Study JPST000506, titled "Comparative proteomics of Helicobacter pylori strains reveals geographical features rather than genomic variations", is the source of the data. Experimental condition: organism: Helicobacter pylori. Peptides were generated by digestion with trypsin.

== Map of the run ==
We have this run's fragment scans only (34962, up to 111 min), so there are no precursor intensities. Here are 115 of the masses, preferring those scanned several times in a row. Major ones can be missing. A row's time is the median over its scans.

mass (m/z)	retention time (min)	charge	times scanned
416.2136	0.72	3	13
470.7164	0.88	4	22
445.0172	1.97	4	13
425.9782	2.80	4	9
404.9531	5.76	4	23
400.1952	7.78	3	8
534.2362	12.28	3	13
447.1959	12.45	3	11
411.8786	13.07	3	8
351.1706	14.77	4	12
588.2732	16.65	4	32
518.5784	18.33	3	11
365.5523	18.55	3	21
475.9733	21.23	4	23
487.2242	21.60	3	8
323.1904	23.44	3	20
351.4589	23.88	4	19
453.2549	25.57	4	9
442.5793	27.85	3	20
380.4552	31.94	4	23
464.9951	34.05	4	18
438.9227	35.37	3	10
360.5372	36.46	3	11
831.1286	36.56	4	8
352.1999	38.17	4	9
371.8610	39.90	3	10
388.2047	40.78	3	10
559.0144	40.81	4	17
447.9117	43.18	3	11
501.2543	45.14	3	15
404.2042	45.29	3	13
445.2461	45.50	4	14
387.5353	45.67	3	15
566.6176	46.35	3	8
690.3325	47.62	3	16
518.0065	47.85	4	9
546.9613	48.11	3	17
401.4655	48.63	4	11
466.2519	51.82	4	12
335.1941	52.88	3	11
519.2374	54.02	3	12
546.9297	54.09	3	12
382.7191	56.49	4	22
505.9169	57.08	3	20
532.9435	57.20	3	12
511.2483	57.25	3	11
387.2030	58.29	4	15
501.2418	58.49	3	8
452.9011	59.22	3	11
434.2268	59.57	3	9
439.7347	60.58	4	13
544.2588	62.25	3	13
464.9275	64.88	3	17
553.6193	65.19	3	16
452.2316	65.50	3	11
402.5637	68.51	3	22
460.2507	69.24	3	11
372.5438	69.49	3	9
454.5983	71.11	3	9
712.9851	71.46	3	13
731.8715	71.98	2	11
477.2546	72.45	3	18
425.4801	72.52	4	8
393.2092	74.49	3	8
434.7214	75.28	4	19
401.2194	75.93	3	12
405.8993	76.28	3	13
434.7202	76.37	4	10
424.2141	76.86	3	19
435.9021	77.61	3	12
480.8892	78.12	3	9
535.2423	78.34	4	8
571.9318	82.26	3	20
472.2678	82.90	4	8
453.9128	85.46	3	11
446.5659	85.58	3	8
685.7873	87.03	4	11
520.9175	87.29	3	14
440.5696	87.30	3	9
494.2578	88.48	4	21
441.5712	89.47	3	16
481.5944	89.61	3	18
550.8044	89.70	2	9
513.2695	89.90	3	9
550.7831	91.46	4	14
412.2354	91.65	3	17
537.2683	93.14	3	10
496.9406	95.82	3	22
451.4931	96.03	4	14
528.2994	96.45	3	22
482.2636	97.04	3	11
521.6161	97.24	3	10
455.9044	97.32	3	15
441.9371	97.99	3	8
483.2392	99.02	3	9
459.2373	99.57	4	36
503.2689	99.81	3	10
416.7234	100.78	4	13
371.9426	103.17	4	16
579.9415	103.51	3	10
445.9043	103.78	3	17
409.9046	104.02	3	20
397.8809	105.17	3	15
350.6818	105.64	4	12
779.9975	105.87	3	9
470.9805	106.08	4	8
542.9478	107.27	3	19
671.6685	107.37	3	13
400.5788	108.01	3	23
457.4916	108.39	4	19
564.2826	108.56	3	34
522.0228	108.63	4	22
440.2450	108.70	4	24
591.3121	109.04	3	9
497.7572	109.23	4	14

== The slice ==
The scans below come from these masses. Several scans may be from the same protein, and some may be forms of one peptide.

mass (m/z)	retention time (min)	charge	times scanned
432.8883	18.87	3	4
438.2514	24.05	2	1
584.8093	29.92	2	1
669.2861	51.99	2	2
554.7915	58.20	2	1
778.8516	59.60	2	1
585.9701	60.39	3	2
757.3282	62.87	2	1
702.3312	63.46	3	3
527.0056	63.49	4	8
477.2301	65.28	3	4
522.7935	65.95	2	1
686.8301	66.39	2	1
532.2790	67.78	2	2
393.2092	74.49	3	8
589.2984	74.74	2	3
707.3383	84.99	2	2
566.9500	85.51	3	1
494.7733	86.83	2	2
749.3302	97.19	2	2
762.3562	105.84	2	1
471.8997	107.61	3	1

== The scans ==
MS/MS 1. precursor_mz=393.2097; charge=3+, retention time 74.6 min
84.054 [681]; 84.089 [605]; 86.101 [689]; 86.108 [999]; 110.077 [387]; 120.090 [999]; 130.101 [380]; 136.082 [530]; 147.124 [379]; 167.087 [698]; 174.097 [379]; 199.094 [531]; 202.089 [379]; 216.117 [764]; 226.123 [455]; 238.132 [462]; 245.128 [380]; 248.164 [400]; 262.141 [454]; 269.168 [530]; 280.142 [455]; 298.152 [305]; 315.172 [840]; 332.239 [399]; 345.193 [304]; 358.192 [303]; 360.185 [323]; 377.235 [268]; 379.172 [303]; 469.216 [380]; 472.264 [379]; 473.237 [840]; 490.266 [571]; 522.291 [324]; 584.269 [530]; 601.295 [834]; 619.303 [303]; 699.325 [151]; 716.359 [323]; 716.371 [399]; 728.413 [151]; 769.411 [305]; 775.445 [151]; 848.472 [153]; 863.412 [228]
Fragment ions: y2 +TK at 248.164 | y4 +QN at 490.266 | y5 +E at 619.303 | y6 +P at 716.359 | y7 +F at 863.412 | b3 +NSL at 315.172 | y4-NH3 at 473.237 | y5-H2O at 601.295 | y6-NH3 at 699.325
Top candidate: NSLFPEQNTK
Match confidence: 0.95
Not ruled out: none

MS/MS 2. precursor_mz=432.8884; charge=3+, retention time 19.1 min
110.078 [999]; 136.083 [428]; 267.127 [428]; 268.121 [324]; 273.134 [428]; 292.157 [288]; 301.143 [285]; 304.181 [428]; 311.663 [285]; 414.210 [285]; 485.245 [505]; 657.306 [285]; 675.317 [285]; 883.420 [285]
Fragment ions: y7 at 883.420 | b3 +HYL at 414.210 | b4 +A at 485.245 | b5++ +H at 311.663 | a2 at 273.134
Top candidate: HYLAHEIEER
Match confidence: 0.90
Not ruled out: none

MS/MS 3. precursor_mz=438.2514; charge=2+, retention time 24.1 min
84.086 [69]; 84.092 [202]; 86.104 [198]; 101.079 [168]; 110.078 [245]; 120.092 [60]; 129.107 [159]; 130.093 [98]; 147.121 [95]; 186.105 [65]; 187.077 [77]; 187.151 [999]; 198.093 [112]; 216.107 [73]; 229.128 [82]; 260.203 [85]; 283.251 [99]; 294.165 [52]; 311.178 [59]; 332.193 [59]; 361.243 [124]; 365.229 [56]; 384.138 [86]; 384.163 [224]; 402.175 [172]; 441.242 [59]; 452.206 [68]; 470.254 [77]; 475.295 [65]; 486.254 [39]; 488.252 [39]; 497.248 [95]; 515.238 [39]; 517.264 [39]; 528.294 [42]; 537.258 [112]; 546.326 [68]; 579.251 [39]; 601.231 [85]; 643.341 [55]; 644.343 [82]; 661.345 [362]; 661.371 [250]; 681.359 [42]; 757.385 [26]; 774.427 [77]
Fragment ions: y3 +TLK at 361.243 | y4 +N at 475.295 | y5 +A at 546.326 | y6 +D at 661.345 | y7 +L at 774.427 | b5 at 515.238 | y6-H2O at 643.341
Top candidate: TLDANTLK
Match confidence: 0.90
Not ruled out: none

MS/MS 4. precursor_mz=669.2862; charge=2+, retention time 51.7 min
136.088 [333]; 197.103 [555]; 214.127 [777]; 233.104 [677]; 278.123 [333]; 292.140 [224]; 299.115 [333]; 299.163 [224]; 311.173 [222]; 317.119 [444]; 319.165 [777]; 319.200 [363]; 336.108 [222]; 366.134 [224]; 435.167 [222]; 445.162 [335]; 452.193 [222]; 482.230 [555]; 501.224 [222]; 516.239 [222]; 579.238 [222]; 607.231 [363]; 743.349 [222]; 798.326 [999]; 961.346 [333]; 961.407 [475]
Fragment ions: y3 +GDK at 319.165 | y4 +Y at 482.230 | y7 +SDN at 798.326 | y8 +Y at 961.407 | y5-NH3 at 579.238
Top candidate: VNYYSDNYGDK
Match confidence: 0.90
Not ruled out: none

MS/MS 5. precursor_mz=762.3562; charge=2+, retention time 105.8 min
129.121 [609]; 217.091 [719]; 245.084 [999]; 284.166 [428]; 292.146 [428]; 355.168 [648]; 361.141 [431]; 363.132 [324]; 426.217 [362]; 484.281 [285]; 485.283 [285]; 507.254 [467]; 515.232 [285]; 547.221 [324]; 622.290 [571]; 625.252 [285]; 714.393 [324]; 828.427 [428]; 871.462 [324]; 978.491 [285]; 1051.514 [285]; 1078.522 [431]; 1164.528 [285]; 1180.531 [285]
Fragment ions: y4 at 507.254 | y5 +D at 622.290 | y11 at 1180.531
Top candidate: DEVTTEGGLDC[+57.0215]SLK
Match confidence: 0.55
Not ruled out: none

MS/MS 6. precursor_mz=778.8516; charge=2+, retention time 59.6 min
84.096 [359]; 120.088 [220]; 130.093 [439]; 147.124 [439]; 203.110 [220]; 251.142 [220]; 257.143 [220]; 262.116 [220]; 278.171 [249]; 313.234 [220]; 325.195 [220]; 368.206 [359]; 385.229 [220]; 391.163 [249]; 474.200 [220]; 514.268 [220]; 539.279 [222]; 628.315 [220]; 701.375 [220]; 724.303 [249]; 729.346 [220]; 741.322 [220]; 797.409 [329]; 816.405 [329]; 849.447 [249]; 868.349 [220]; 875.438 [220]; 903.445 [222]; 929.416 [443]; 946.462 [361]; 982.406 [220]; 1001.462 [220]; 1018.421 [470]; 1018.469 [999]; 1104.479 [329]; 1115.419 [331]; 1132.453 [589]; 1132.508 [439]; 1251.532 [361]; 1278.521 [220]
Fragment ions: y4 at 539.279 | y6 +SD at 741.322 | y8 +TS at 929.416 | b3 +RLD at 385.229 | b4 +E at 514.268 | b5 +N at 628.315 | b6 +T at 729.346 | b7 +S at 816.405 | b8 +S at 903.445 | b9 +D at 1018.469 | b10 +N at 1132.508 | y6-NH3 at 724.303 | a8 at 875.438
Top candidate: RLDENTSSDNFMK
Match confidence: 0.90
Not ruled out: none

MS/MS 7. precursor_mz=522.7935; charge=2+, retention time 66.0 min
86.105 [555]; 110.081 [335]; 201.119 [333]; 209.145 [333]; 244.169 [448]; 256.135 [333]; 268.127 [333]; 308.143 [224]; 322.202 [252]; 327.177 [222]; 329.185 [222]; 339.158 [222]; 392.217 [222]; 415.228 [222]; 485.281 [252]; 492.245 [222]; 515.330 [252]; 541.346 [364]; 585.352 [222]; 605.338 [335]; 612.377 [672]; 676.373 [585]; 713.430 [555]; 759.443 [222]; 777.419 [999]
Fragment ions: y2 +PK at 244.169 | y4 +TM[+15.9949] at 492.245 | y5 +L at 605.338 | y6 +A at 676.373 | y7 +T at 777.419 | y6-CH4SO at 612.377
Top candidate: IGPTALTM[+15.9949]PK
Match confidence: 0.99
Not ruled out: none

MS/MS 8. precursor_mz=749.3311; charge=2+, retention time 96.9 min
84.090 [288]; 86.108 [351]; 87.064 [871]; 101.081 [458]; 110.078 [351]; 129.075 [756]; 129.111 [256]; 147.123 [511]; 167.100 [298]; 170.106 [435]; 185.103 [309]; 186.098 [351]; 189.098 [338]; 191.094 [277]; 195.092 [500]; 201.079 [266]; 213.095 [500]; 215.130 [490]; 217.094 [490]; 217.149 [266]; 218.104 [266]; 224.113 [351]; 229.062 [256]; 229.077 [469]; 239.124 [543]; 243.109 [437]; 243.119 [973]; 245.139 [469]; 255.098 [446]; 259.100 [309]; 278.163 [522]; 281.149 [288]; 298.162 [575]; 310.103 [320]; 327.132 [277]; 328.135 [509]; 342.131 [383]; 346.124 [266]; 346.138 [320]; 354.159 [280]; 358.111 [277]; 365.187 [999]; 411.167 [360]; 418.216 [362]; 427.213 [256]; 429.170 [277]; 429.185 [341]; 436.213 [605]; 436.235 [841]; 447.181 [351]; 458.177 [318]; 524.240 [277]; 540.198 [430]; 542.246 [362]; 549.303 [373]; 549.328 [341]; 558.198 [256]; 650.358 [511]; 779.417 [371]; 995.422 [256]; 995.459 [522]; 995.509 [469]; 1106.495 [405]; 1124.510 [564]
Fragment ions: y3 +SMK at 365.187 | y5 +IA at 549.303 | y6 +T at 650.358 | y9 +SEE at 995.459 | y10 +E at 1124.510 | b3 +GAN at 243.109 | y4-H2O at 418.216 | y10-H2O at 1106.495
Top candidate: GANMESEETIASMK
Match confidence: 0.90
Not ruled out: none

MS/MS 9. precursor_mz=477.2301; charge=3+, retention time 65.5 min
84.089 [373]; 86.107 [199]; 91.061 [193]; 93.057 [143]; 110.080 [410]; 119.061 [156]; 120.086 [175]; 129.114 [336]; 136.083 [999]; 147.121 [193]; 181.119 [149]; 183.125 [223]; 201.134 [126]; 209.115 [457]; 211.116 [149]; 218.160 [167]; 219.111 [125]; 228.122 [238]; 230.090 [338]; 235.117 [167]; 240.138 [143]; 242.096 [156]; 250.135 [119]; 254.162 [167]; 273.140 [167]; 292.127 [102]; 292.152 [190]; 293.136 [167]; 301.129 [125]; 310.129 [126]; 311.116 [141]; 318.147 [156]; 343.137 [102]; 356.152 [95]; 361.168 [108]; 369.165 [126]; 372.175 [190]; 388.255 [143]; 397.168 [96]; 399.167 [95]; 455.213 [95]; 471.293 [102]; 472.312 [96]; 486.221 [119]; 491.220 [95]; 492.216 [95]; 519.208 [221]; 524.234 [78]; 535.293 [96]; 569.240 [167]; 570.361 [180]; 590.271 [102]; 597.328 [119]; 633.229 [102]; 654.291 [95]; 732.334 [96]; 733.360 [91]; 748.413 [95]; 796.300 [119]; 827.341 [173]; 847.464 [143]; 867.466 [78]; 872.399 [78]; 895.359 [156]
Fragment ions: y4 at 388.255 | y5 +M[+15.9949] at 535.293 | y7 +NV at 748.413 | b4 at 519.208 | b6 +YN at 796.300 | b7 +V at 895.359 | y5-CH4SO at 471.293 | y6-CH4SO at 570.361 | y8-CH4SO at 847.464 | b3-CH4SO at 318.147
Top candidate: YM[+15.9949]AHYNVM[+15.9949]GLAK
Match confidence: 0.90
Not ruled out: none

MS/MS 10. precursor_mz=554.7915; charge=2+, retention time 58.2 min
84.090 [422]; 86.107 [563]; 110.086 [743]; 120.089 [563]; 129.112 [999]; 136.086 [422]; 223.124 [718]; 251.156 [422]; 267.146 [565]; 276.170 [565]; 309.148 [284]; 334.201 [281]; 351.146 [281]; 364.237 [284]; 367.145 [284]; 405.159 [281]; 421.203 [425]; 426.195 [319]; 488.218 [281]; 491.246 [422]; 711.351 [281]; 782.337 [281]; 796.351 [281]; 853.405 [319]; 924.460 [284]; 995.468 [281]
Fragment ions: y8 at 853.405 | y9 +A at 924.460 | y10 +A at 995.468
Top candidate: IAASM[+15.9949]LSTGNK
Match confidence: 0.90
Not ruled out: none

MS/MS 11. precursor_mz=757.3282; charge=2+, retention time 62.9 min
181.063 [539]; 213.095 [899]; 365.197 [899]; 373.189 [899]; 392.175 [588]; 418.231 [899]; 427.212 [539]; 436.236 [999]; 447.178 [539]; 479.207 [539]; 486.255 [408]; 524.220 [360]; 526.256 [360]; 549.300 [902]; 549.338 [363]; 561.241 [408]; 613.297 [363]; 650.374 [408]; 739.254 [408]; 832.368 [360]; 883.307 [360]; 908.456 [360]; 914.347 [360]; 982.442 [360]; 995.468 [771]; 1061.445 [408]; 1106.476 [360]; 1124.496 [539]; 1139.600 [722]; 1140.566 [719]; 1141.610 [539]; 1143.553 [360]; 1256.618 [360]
Compared with scan 8, the neutral mass is about 15.99 Da heavier. Recurring here: that scan's y5, y9 and y10.
Fragment ions: y5 at 549.300 | y8 +EET at 908.456 | y9 +S at 995.468 | y10 +E at 1124.496
Top candidate: GANM[+15.9949]ESEETIASMK
Match confidence: 0.90
Not ruled out: none

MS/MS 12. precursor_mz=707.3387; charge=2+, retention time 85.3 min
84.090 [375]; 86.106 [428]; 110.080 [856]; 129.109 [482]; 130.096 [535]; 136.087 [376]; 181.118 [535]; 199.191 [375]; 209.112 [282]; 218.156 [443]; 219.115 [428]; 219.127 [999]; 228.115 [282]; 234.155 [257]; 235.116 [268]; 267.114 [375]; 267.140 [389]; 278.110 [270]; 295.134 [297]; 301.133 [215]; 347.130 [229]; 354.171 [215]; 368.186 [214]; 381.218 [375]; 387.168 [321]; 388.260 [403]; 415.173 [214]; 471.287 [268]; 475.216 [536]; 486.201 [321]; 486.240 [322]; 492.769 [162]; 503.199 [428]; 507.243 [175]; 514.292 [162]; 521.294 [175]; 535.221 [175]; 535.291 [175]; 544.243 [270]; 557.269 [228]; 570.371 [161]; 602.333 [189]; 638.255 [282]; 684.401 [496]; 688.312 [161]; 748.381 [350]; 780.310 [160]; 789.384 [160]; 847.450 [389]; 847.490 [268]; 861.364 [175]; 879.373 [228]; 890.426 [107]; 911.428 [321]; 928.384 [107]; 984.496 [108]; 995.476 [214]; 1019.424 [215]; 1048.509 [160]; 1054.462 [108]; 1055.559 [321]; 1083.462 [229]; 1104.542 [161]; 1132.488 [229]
Against scan 9, this peptide measures about 16.01 Da lighter. Shared peaks include that scan's y4 and y5. Shifted by that mass: scan 9's b4 to 503.199, b6 to 780.310, b7 to 879.373.
Fragment ions: y4 at 388.260 | y5 +M[+15.9949] at 535.291 | y9 at 1048.509 | b4 at 503.199 | b6 +YN at 780.310 | b7 +V at 879.373 | y5-CH4SO at 471.287 | y7-CH4SO at 684.401 | y10-CH4SO at 1055.559 | b7-H2O at 861.364 | a2 at 267.114
Top candidate: YMAHYNVM[+15.9949]GLAK
Match confidence: 0.90
Not ruled out: none

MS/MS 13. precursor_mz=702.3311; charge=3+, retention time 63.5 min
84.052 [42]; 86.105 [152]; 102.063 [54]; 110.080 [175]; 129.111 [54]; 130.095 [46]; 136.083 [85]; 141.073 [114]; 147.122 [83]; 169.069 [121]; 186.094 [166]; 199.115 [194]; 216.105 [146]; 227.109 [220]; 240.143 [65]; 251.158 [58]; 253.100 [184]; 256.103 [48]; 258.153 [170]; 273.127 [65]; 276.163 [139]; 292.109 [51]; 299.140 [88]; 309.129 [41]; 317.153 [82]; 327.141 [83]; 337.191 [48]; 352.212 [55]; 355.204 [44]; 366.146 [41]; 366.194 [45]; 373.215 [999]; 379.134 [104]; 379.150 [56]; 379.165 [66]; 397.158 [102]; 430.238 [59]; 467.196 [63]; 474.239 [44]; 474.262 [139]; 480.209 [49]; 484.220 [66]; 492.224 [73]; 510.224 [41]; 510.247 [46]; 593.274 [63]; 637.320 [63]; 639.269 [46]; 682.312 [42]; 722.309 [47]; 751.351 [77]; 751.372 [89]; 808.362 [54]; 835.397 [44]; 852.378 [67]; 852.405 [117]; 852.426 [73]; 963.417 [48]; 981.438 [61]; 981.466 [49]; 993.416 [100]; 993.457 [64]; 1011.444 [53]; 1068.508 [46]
Fragment ions: y2 +EK at 276.163 | y3 +P at 373.215 | y4 +T at 474.262 | y5 +Y at 637.320 | y6 +N at 751.372 | y7 +T at 852.405 | y8 +E at 981.466 | b3 +ANS at 273.127 | b10 at 1011.444 | y2-H2O at 258.153 | y3-H2O at 355.204 | y7-NH3 at 835.397 | b5-H2O at 484.220 | b10-H2O at 993.457 | TNY internal at 379.165 | SQTI internal at 430.238
Top candidate: ANSQTIHDGSIETNYTPEK
Match confidence: 0.90
Not ruled out: none

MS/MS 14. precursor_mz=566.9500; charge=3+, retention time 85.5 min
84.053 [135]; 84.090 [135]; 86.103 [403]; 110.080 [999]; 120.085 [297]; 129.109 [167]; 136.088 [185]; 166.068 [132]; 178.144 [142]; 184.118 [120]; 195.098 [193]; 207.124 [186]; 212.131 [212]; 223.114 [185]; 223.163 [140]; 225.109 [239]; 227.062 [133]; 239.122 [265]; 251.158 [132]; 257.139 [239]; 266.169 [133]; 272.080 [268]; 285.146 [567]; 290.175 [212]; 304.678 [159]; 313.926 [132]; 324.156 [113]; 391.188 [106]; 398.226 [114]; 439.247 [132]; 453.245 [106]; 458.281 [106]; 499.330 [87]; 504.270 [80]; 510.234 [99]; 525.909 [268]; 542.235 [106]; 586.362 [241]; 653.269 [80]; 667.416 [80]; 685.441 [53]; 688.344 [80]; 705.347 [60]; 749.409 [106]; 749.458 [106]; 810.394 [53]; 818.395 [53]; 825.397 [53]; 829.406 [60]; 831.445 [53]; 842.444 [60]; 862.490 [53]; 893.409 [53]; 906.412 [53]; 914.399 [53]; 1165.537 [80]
Fragment ions: none
Top candidate: unidentified

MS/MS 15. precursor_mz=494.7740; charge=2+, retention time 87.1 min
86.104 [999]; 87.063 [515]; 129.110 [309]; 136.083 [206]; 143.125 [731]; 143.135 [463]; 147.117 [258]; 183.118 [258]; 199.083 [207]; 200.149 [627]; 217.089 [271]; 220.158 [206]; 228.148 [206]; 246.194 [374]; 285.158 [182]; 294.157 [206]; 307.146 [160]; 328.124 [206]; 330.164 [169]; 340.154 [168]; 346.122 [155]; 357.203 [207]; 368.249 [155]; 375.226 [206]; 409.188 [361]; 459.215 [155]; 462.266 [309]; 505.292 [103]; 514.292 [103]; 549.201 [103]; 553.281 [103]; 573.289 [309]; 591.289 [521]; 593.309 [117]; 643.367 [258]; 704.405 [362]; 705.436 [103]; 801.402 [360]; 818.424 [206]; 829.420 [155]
Fragment ions: y3 +EVK at 375.226 | y5 +ES at 591.289 | y7 +NL at 818.424 | b3 +GLN at 285.158 | y5-H2O at 573.289 | y7-NH3 at 801.402
Top candidate: GLNLESEVK
Match confidence: 0.95
Not ruled out: none

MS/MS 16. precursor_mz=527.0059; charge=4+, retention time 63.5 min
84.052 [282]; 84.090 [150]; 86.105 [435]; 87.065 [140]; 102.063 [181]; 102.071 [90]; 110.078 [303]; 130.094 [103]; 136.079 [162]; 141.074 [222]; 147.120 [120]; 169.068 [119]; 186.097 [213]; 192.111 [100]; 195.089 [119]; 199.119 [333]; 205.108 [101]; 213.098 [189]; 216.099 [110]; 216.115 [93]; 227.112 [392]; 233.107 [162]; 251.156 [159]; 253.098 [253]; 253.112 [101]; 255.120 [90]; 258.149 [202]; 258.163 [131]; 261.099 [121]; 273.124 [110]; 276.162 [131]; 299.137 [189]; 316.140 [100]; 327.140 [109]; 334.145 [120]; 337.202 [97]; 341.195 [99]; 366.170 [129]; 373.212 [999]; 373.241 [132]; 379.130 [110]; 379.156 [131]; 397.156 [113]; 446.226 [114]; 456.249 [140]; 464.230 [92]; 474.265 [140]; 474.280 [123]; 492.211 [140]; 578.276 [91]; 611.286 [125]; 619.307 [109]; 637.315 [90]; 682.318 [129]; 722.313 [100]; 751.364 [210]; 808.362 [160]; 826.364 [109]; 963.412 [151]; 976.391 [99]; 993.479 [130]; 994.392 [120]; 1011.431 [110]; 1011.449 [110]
Same neutral mass as scan 13, at another charge and at about the same time. Shared peaks include that scan's b3, b10, y2, y3, y4, y5 and y6.
Fragment ions: y2 +EK at 276.162 | y3 +P at 373.212 | y4 +T at 474.265 | y5 +Y at 637.315 | y6 +N at 751.364 | b3 +ANS at 273.124 | b10 at 1011.449 | y2-H2O at 258.149 | y4-H2O at 456.249 | y5-H2O at 619.307 | y11-NH3++ at 611.286 | imm Y at 136.079
Top candidate: ANSQTIHDGSIETNYTPEK
Match confidence: 0.90
Not ruled out: none

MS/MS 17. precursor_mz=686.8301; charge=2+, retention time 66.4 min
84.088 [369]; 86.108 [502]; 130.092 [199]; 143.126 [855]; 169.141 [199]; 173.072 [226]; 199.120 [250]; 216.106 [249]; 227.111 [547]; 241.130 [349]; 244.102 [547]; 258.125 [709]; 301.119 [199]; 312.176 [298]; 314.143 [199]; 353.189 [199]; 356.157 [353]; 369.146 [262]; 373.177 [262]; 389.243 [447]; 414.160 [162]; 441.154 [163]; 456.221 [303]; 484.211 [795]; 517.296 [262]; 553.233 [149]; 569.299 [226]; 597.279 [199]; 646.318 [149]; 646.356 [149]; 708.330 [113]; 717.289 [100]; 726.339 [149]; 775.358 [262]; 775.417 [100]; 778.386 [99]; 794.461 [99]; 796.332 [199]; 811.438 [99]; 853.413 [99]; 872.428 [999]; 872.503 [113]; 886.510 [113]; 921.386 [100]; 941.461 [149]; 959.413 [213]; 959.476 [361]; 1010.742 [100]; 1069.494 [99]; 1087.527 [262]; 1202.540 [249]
Fragment ions: y3 +LEK at 389.243 | y4 +Q at 517.296 | y7 +PEE at 872.428 | y8 +S at 959.476 | y10 +GA at 1087.527 | y11 +D at 1202.540 | y8-H2O at 941.461
Top candidate: GIDGASPEEQLEK
Match confidence: 0.99
Not ruled out: none

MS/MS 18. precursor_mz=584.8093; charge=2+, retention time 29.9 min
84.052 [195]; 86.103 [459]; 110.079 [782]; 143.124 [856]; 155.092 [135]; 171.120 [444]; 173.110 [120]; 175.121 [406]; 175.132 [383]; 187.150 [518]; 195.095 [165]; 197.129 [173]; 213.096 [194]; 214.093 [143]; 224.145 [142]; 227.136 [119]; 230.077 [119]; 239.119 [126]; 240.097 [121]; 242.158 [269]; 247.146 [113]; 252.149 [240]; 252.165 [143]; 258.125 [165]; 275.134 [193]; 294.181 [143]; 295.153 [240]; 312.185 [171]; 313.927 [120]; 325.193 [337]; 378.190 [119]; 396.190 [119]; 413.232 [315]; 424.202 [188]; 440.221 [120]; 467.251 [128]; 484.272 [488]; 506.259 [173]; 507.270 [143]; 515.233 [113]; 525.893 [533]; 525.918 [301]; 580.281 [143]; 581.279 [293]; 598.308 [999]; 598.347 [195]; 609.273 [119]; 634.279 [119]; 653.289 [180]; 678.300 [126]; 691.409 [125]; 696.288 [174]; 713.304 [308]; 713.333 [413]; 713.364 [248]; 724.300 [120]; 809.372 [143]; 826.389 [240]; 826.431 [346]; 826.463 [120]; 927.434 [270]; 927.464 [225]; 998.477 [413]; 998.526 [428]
Fragment ions: y1 +R at 175.121 | y2 +H at 312.185 | y3 +T at 413.232 | y4 +A at 484.272 | y5 +N at 598.308 | y6 +D at 713.333 | y7 +L at 826.431 | y8 +T at 927.464 | y9 +A at 998.526 | y2-NH3 at 295.153 | y5-NH3 at 581.279 | b3-H2O at 224.145 | b4-H2O at 325.193 | NATH internal at 424.202
Top candidate: GIATLDNATHR
Match confidence: 0.99
Not ruled out: none

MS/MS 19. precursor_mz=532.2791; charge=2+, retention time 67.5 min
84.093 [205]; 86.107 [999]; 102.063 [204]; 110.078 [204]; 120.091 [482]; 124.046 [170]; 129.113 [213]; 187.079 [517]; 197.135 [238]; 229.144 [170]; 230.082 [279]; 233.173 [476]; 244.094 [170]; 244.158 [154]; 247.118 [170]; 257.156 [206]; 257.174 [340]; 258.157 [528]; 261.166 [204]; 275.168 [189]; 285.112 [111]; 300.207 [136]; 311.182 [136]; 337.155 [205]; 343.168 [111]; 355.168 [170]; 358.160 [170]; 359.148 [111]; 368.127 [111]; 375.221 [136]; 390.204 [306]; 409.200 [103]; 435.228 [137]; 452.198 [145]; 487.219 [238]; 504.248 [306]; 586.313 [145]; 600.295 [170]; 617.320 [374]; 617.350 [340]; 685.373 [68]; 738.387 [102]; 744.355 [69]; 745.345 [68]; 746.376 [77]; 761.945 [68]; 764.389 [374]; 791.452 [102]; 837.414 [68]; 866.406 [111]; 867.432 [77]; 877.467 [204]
Fragment ions: y2 +QK at 275.168 | y3 +D at 390.204 | y4 +N at 504.248 | y5 +I at 617.320 | y6 +F at 764.389 | y7 +I at 877.467 | y4-NH3 at 487.219 | y5-NH3 at 600.295 | y6-H2O at 746.376
Top candidate: GEIFINDQK
Match confidence: 0.99
Not ruled out: none

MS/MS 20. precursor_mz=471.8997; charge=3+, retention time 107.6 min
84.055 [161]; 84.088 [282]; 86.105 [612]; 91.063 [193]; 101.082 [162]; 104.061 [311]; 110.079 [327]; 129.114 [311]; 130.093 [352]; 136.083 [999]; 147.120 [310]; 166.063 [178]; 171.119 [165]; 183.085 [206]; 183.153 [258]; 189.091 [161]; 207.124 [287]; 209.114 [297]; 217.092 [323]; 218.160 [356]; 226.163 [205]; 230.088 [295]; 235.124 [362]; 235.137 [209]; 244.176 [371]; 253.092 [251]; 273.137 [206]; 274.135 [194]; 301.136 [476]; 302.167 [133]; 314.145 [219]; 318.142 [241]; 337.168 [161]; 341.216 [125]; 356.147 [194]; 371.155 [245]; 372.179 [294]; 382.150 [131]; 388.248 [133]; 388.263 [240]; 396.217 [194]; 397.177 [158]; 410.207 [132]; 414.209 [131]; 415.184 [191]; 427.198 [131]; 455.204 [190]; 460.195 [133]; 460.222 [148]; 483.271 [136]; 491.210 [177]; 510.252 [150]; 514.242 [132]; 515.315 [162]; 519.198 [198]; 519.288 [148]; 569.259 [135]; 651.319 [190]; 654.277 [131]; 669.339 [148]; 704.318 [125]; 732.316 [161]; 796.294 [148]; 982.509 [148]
Fragment ions: y5 at 519.288 | b3 +YM[+15.9949]A at 382.150 | b4 +H at 519.198 | b6 +YN at 796.294 | b4-CH4SO at 455.204 | a4 at 491.210
Top candidate: YM[+15.9949]AHYNVMGLAK
Match confidence: 0.90
Not ruled out: none

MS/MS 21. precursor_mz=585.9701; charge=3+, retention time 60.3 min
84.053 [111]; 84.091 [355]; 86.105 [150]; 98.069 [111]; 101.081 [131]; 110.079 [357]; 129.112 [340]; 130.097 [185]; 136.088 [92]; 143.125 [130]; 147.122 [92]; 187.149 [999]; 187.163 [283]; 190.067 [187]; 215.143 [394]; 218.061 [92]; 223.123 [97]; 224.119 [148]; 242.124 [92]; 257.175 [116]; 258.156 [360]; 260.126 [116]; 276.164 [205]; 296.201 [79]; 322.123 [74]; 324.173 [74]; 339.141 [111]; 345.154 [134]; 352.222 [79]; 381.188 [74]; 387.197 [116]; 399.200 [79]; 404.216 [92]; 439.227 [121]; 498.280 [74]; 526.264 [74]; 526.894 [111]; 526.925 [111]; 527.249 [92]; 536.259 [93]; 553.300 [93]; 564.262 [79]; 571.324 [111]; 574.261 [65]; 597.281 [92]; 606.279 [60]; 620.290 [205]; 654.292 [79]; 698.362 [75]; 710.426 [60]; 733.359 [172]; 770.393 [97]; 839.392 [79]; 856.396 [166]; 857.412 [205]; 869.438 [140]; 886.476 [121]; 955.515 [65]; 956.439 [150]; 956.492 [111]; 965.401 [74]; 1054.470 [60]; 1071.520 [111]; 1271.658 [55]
Fragment ions: y3 +QEK at 404.216 | y5 +SE at 620.290 | y6 +L at 733.359 | y9 +SNH at 1071.520 | y9++ at 536.259 | b8 at 886.476 | y9-NH3 at 1054.470 | y9-H2O++ at 527.249 | b8-NH3 at 869.438
Top candidate: KLQDSISNHLSEQEK
Match confidence: 0.90
Not ruled out: none

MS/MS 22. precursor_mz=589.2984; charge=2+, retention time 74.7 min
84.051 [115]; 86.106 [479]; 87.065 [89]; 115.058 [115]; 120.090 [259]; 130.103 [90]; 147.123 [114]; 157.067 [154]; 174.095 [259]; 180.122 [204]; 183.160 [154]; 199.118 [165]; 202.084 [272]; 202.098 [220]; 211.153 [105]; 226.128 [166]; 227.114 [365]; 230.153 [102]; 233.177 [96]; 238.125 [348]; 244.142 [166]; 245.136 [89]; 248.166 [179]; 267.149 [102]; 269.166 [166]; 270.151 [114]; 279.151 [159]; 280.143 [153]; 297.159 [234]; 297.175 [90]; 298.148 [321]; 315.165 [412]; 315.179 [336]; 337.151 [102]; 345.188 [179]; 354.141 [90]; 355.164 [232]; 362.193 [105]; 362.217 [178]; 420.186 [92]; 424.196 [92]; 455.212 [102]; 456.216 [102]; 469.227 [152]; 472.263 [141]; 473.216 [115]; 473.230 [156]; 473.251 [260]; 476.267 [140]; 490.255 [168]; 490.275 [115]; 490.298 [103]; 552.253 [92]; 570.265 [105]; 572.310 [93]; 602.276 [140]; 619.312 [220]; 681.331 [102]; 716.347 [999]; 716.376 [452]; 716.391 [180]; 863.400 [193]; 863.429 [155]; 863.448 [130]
Same neutral mass as scan 1, at another charge and at about the same time. Shared peaks include scan 1's b3, y4, y5, y6 and y7.
Fragment ions: y4 at 490.255 | y5 +E at 619.312 | y6 +P at 716.347 | y7 +F at 863.429 | b2 +NS at 202.084 | b3 +L at 315.165 | y2-H2O at 230.153 | y4-NH3 at 473.230 | y5-NH3 at 602.276 | b3-H2O at 297.159
Top candidate: NSLFPEQNTK
Match confidence: 0.99
Not ruled out: none

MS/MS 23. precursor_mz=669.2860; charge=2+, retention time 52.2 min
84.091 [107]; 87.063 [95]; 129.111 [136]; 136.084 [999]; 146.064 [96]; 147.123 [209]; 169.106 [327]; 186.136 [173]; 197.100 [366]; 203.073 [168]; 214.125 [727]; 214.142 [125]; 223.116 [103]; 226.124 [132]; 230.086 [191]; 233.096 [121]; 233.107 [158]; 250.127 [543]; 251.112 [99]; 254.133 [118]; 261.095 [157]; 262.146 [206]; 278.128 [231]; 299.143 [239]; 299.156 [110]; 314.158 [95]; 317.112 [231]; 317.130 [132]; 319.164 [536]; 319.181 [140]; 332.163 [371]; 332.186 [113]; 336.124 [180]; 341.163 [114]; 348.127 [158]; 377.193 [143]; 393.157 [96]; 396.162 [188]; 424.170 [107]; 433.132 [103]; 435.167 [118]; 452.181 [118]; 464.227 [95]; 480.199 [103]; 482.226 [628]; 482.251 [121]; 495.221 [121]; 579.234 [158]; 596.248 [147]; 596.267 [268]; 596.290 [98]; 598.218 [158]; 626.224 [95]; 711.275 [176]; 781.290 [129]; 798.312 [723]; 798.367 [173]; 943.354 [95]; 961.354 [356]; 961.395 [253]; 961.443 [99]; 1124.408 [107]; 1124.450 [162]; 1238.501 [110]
The same precursor as scan 4. Recurring here: that scan's y3, y4, y7 and y8.
Fragment ions: y3 +GDK at 319.164 | y4 +Y at 482.226 | y5 +N at 596.267 | y7 +SD at 798.312 | y8 +Y at 961.395 | y9 +Y at 1124.450 | y10 +N at 1238.501 | y5-NH3 at 579.234 | y7-NH3 at 781.290 | SDN internal at 317.112
Top candidate: VNYYSDNYGDK
Match confidence: 0.99
Not ruled out: none

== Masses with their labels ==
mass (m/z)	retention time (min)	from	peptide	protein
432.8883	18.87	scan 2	HYLAHEIEER	ppk
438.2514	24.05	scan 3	TLDANTLK	oipA
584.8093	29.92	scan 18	GIATLDNATHR	L-glutamate gamma-semialdehyde dehydrogenase (A0A7K1NZN3)
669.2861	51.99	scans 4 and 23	VNYYSDNYGDK	oipA
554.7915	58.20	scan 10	IAASM[+15.9949]LSTGNK	KpsF/GutQ family sugar-phosphate isomerase (A0A7K1P1P6)
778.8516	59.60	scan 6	RLDENTSSDNFMK	L-glutamate gamma-semialdehyde dehydrogenase (A0A7K1NZN3)
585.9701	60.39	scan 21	KLQDSISNHLSEQEK	L-glutamate gamma-semialdehyde dehydrogenase (A0A7K1NZN3)
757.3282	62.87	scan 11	GANM[+15.9949]ESEETIASMK	a variant or close relative of L-glutamate gamma-semialdehyde dehydrogenase (A0A7K1NZN3)
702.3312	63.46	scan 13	ANSQTIHDGSIETNYTPEK	mqo
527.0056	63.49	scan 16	ANSQTIHDGSIETNYTPEK	mqo
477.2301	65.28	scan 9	YM[+15.9949]AHYNVM[+15.9949]GLAK	fabI
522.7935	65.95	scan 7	IGPTALTM[+15.9949]PK	mqo
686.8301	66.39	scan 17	GIDGASPEEQLEK	ppk
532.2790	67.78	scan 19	GEIFINDQK	ABC transporter ATP-binding protein (A0AAE7PEM3)
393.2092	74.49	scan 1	NSLFPEQNTK	oipA
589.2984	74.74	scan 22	NSLFPEQNTK	oipA
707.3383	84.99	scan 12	YMAHYNVM[+15.9949]GLAK	fabI
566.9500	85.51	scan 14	unknown	-
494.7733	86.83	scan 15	GLNLESEVK	KpsF/GutQ family sugar-phosphate isomerase (A0A7K1P1P6)
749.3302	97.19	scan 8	GANMESEETIASMK	a variant or close relative of L-glutamate gamma-semialdehyde dehydrogenase (A0A7K1NZN3)
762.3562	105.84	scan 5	DEVTTEGGLDC[+57.0215]SLK (uncertain)	pdxJ (or a close relative), if the peptide is right
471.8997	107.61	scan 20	YM[+15.9949]AHYNVMGLAK	fabI

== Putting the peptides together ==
- Scans 1, 3, 4, 22 and 23: 3 peptides of Putative outer membrane protein (oipA, Q8RNS4). These scans cover residues 59-68, 185-192 and 276-286 of its 307 residues.
- Scans 2 and 17: 2 peptides of Polyphosphate kinase (ppk, O25654). These scans cover residues 66-78 and 81-90 of its 675 residues.
- Scans 6, 8, 11, 18 and 21: 4 peptides of L-glutamate gamma-semialdehyde dehydrogenase (F7218_02085, A0A7K1NZN3) or of its close relatives.
- Scans 7, 13 and 16: 2 peptides of Malate:quinone oxidoreductase (mqo, O24913). These scans cover residues 50-68 and 286-295 of its 450 residues.
- Scans 10 and 15: 2 peptides of KpsF/GutQ family sugar-phosphate isomerase (F7218_07120, A0A7K1P1P6). These scans cover residues 67-77 and 264-272 of its 329 residues.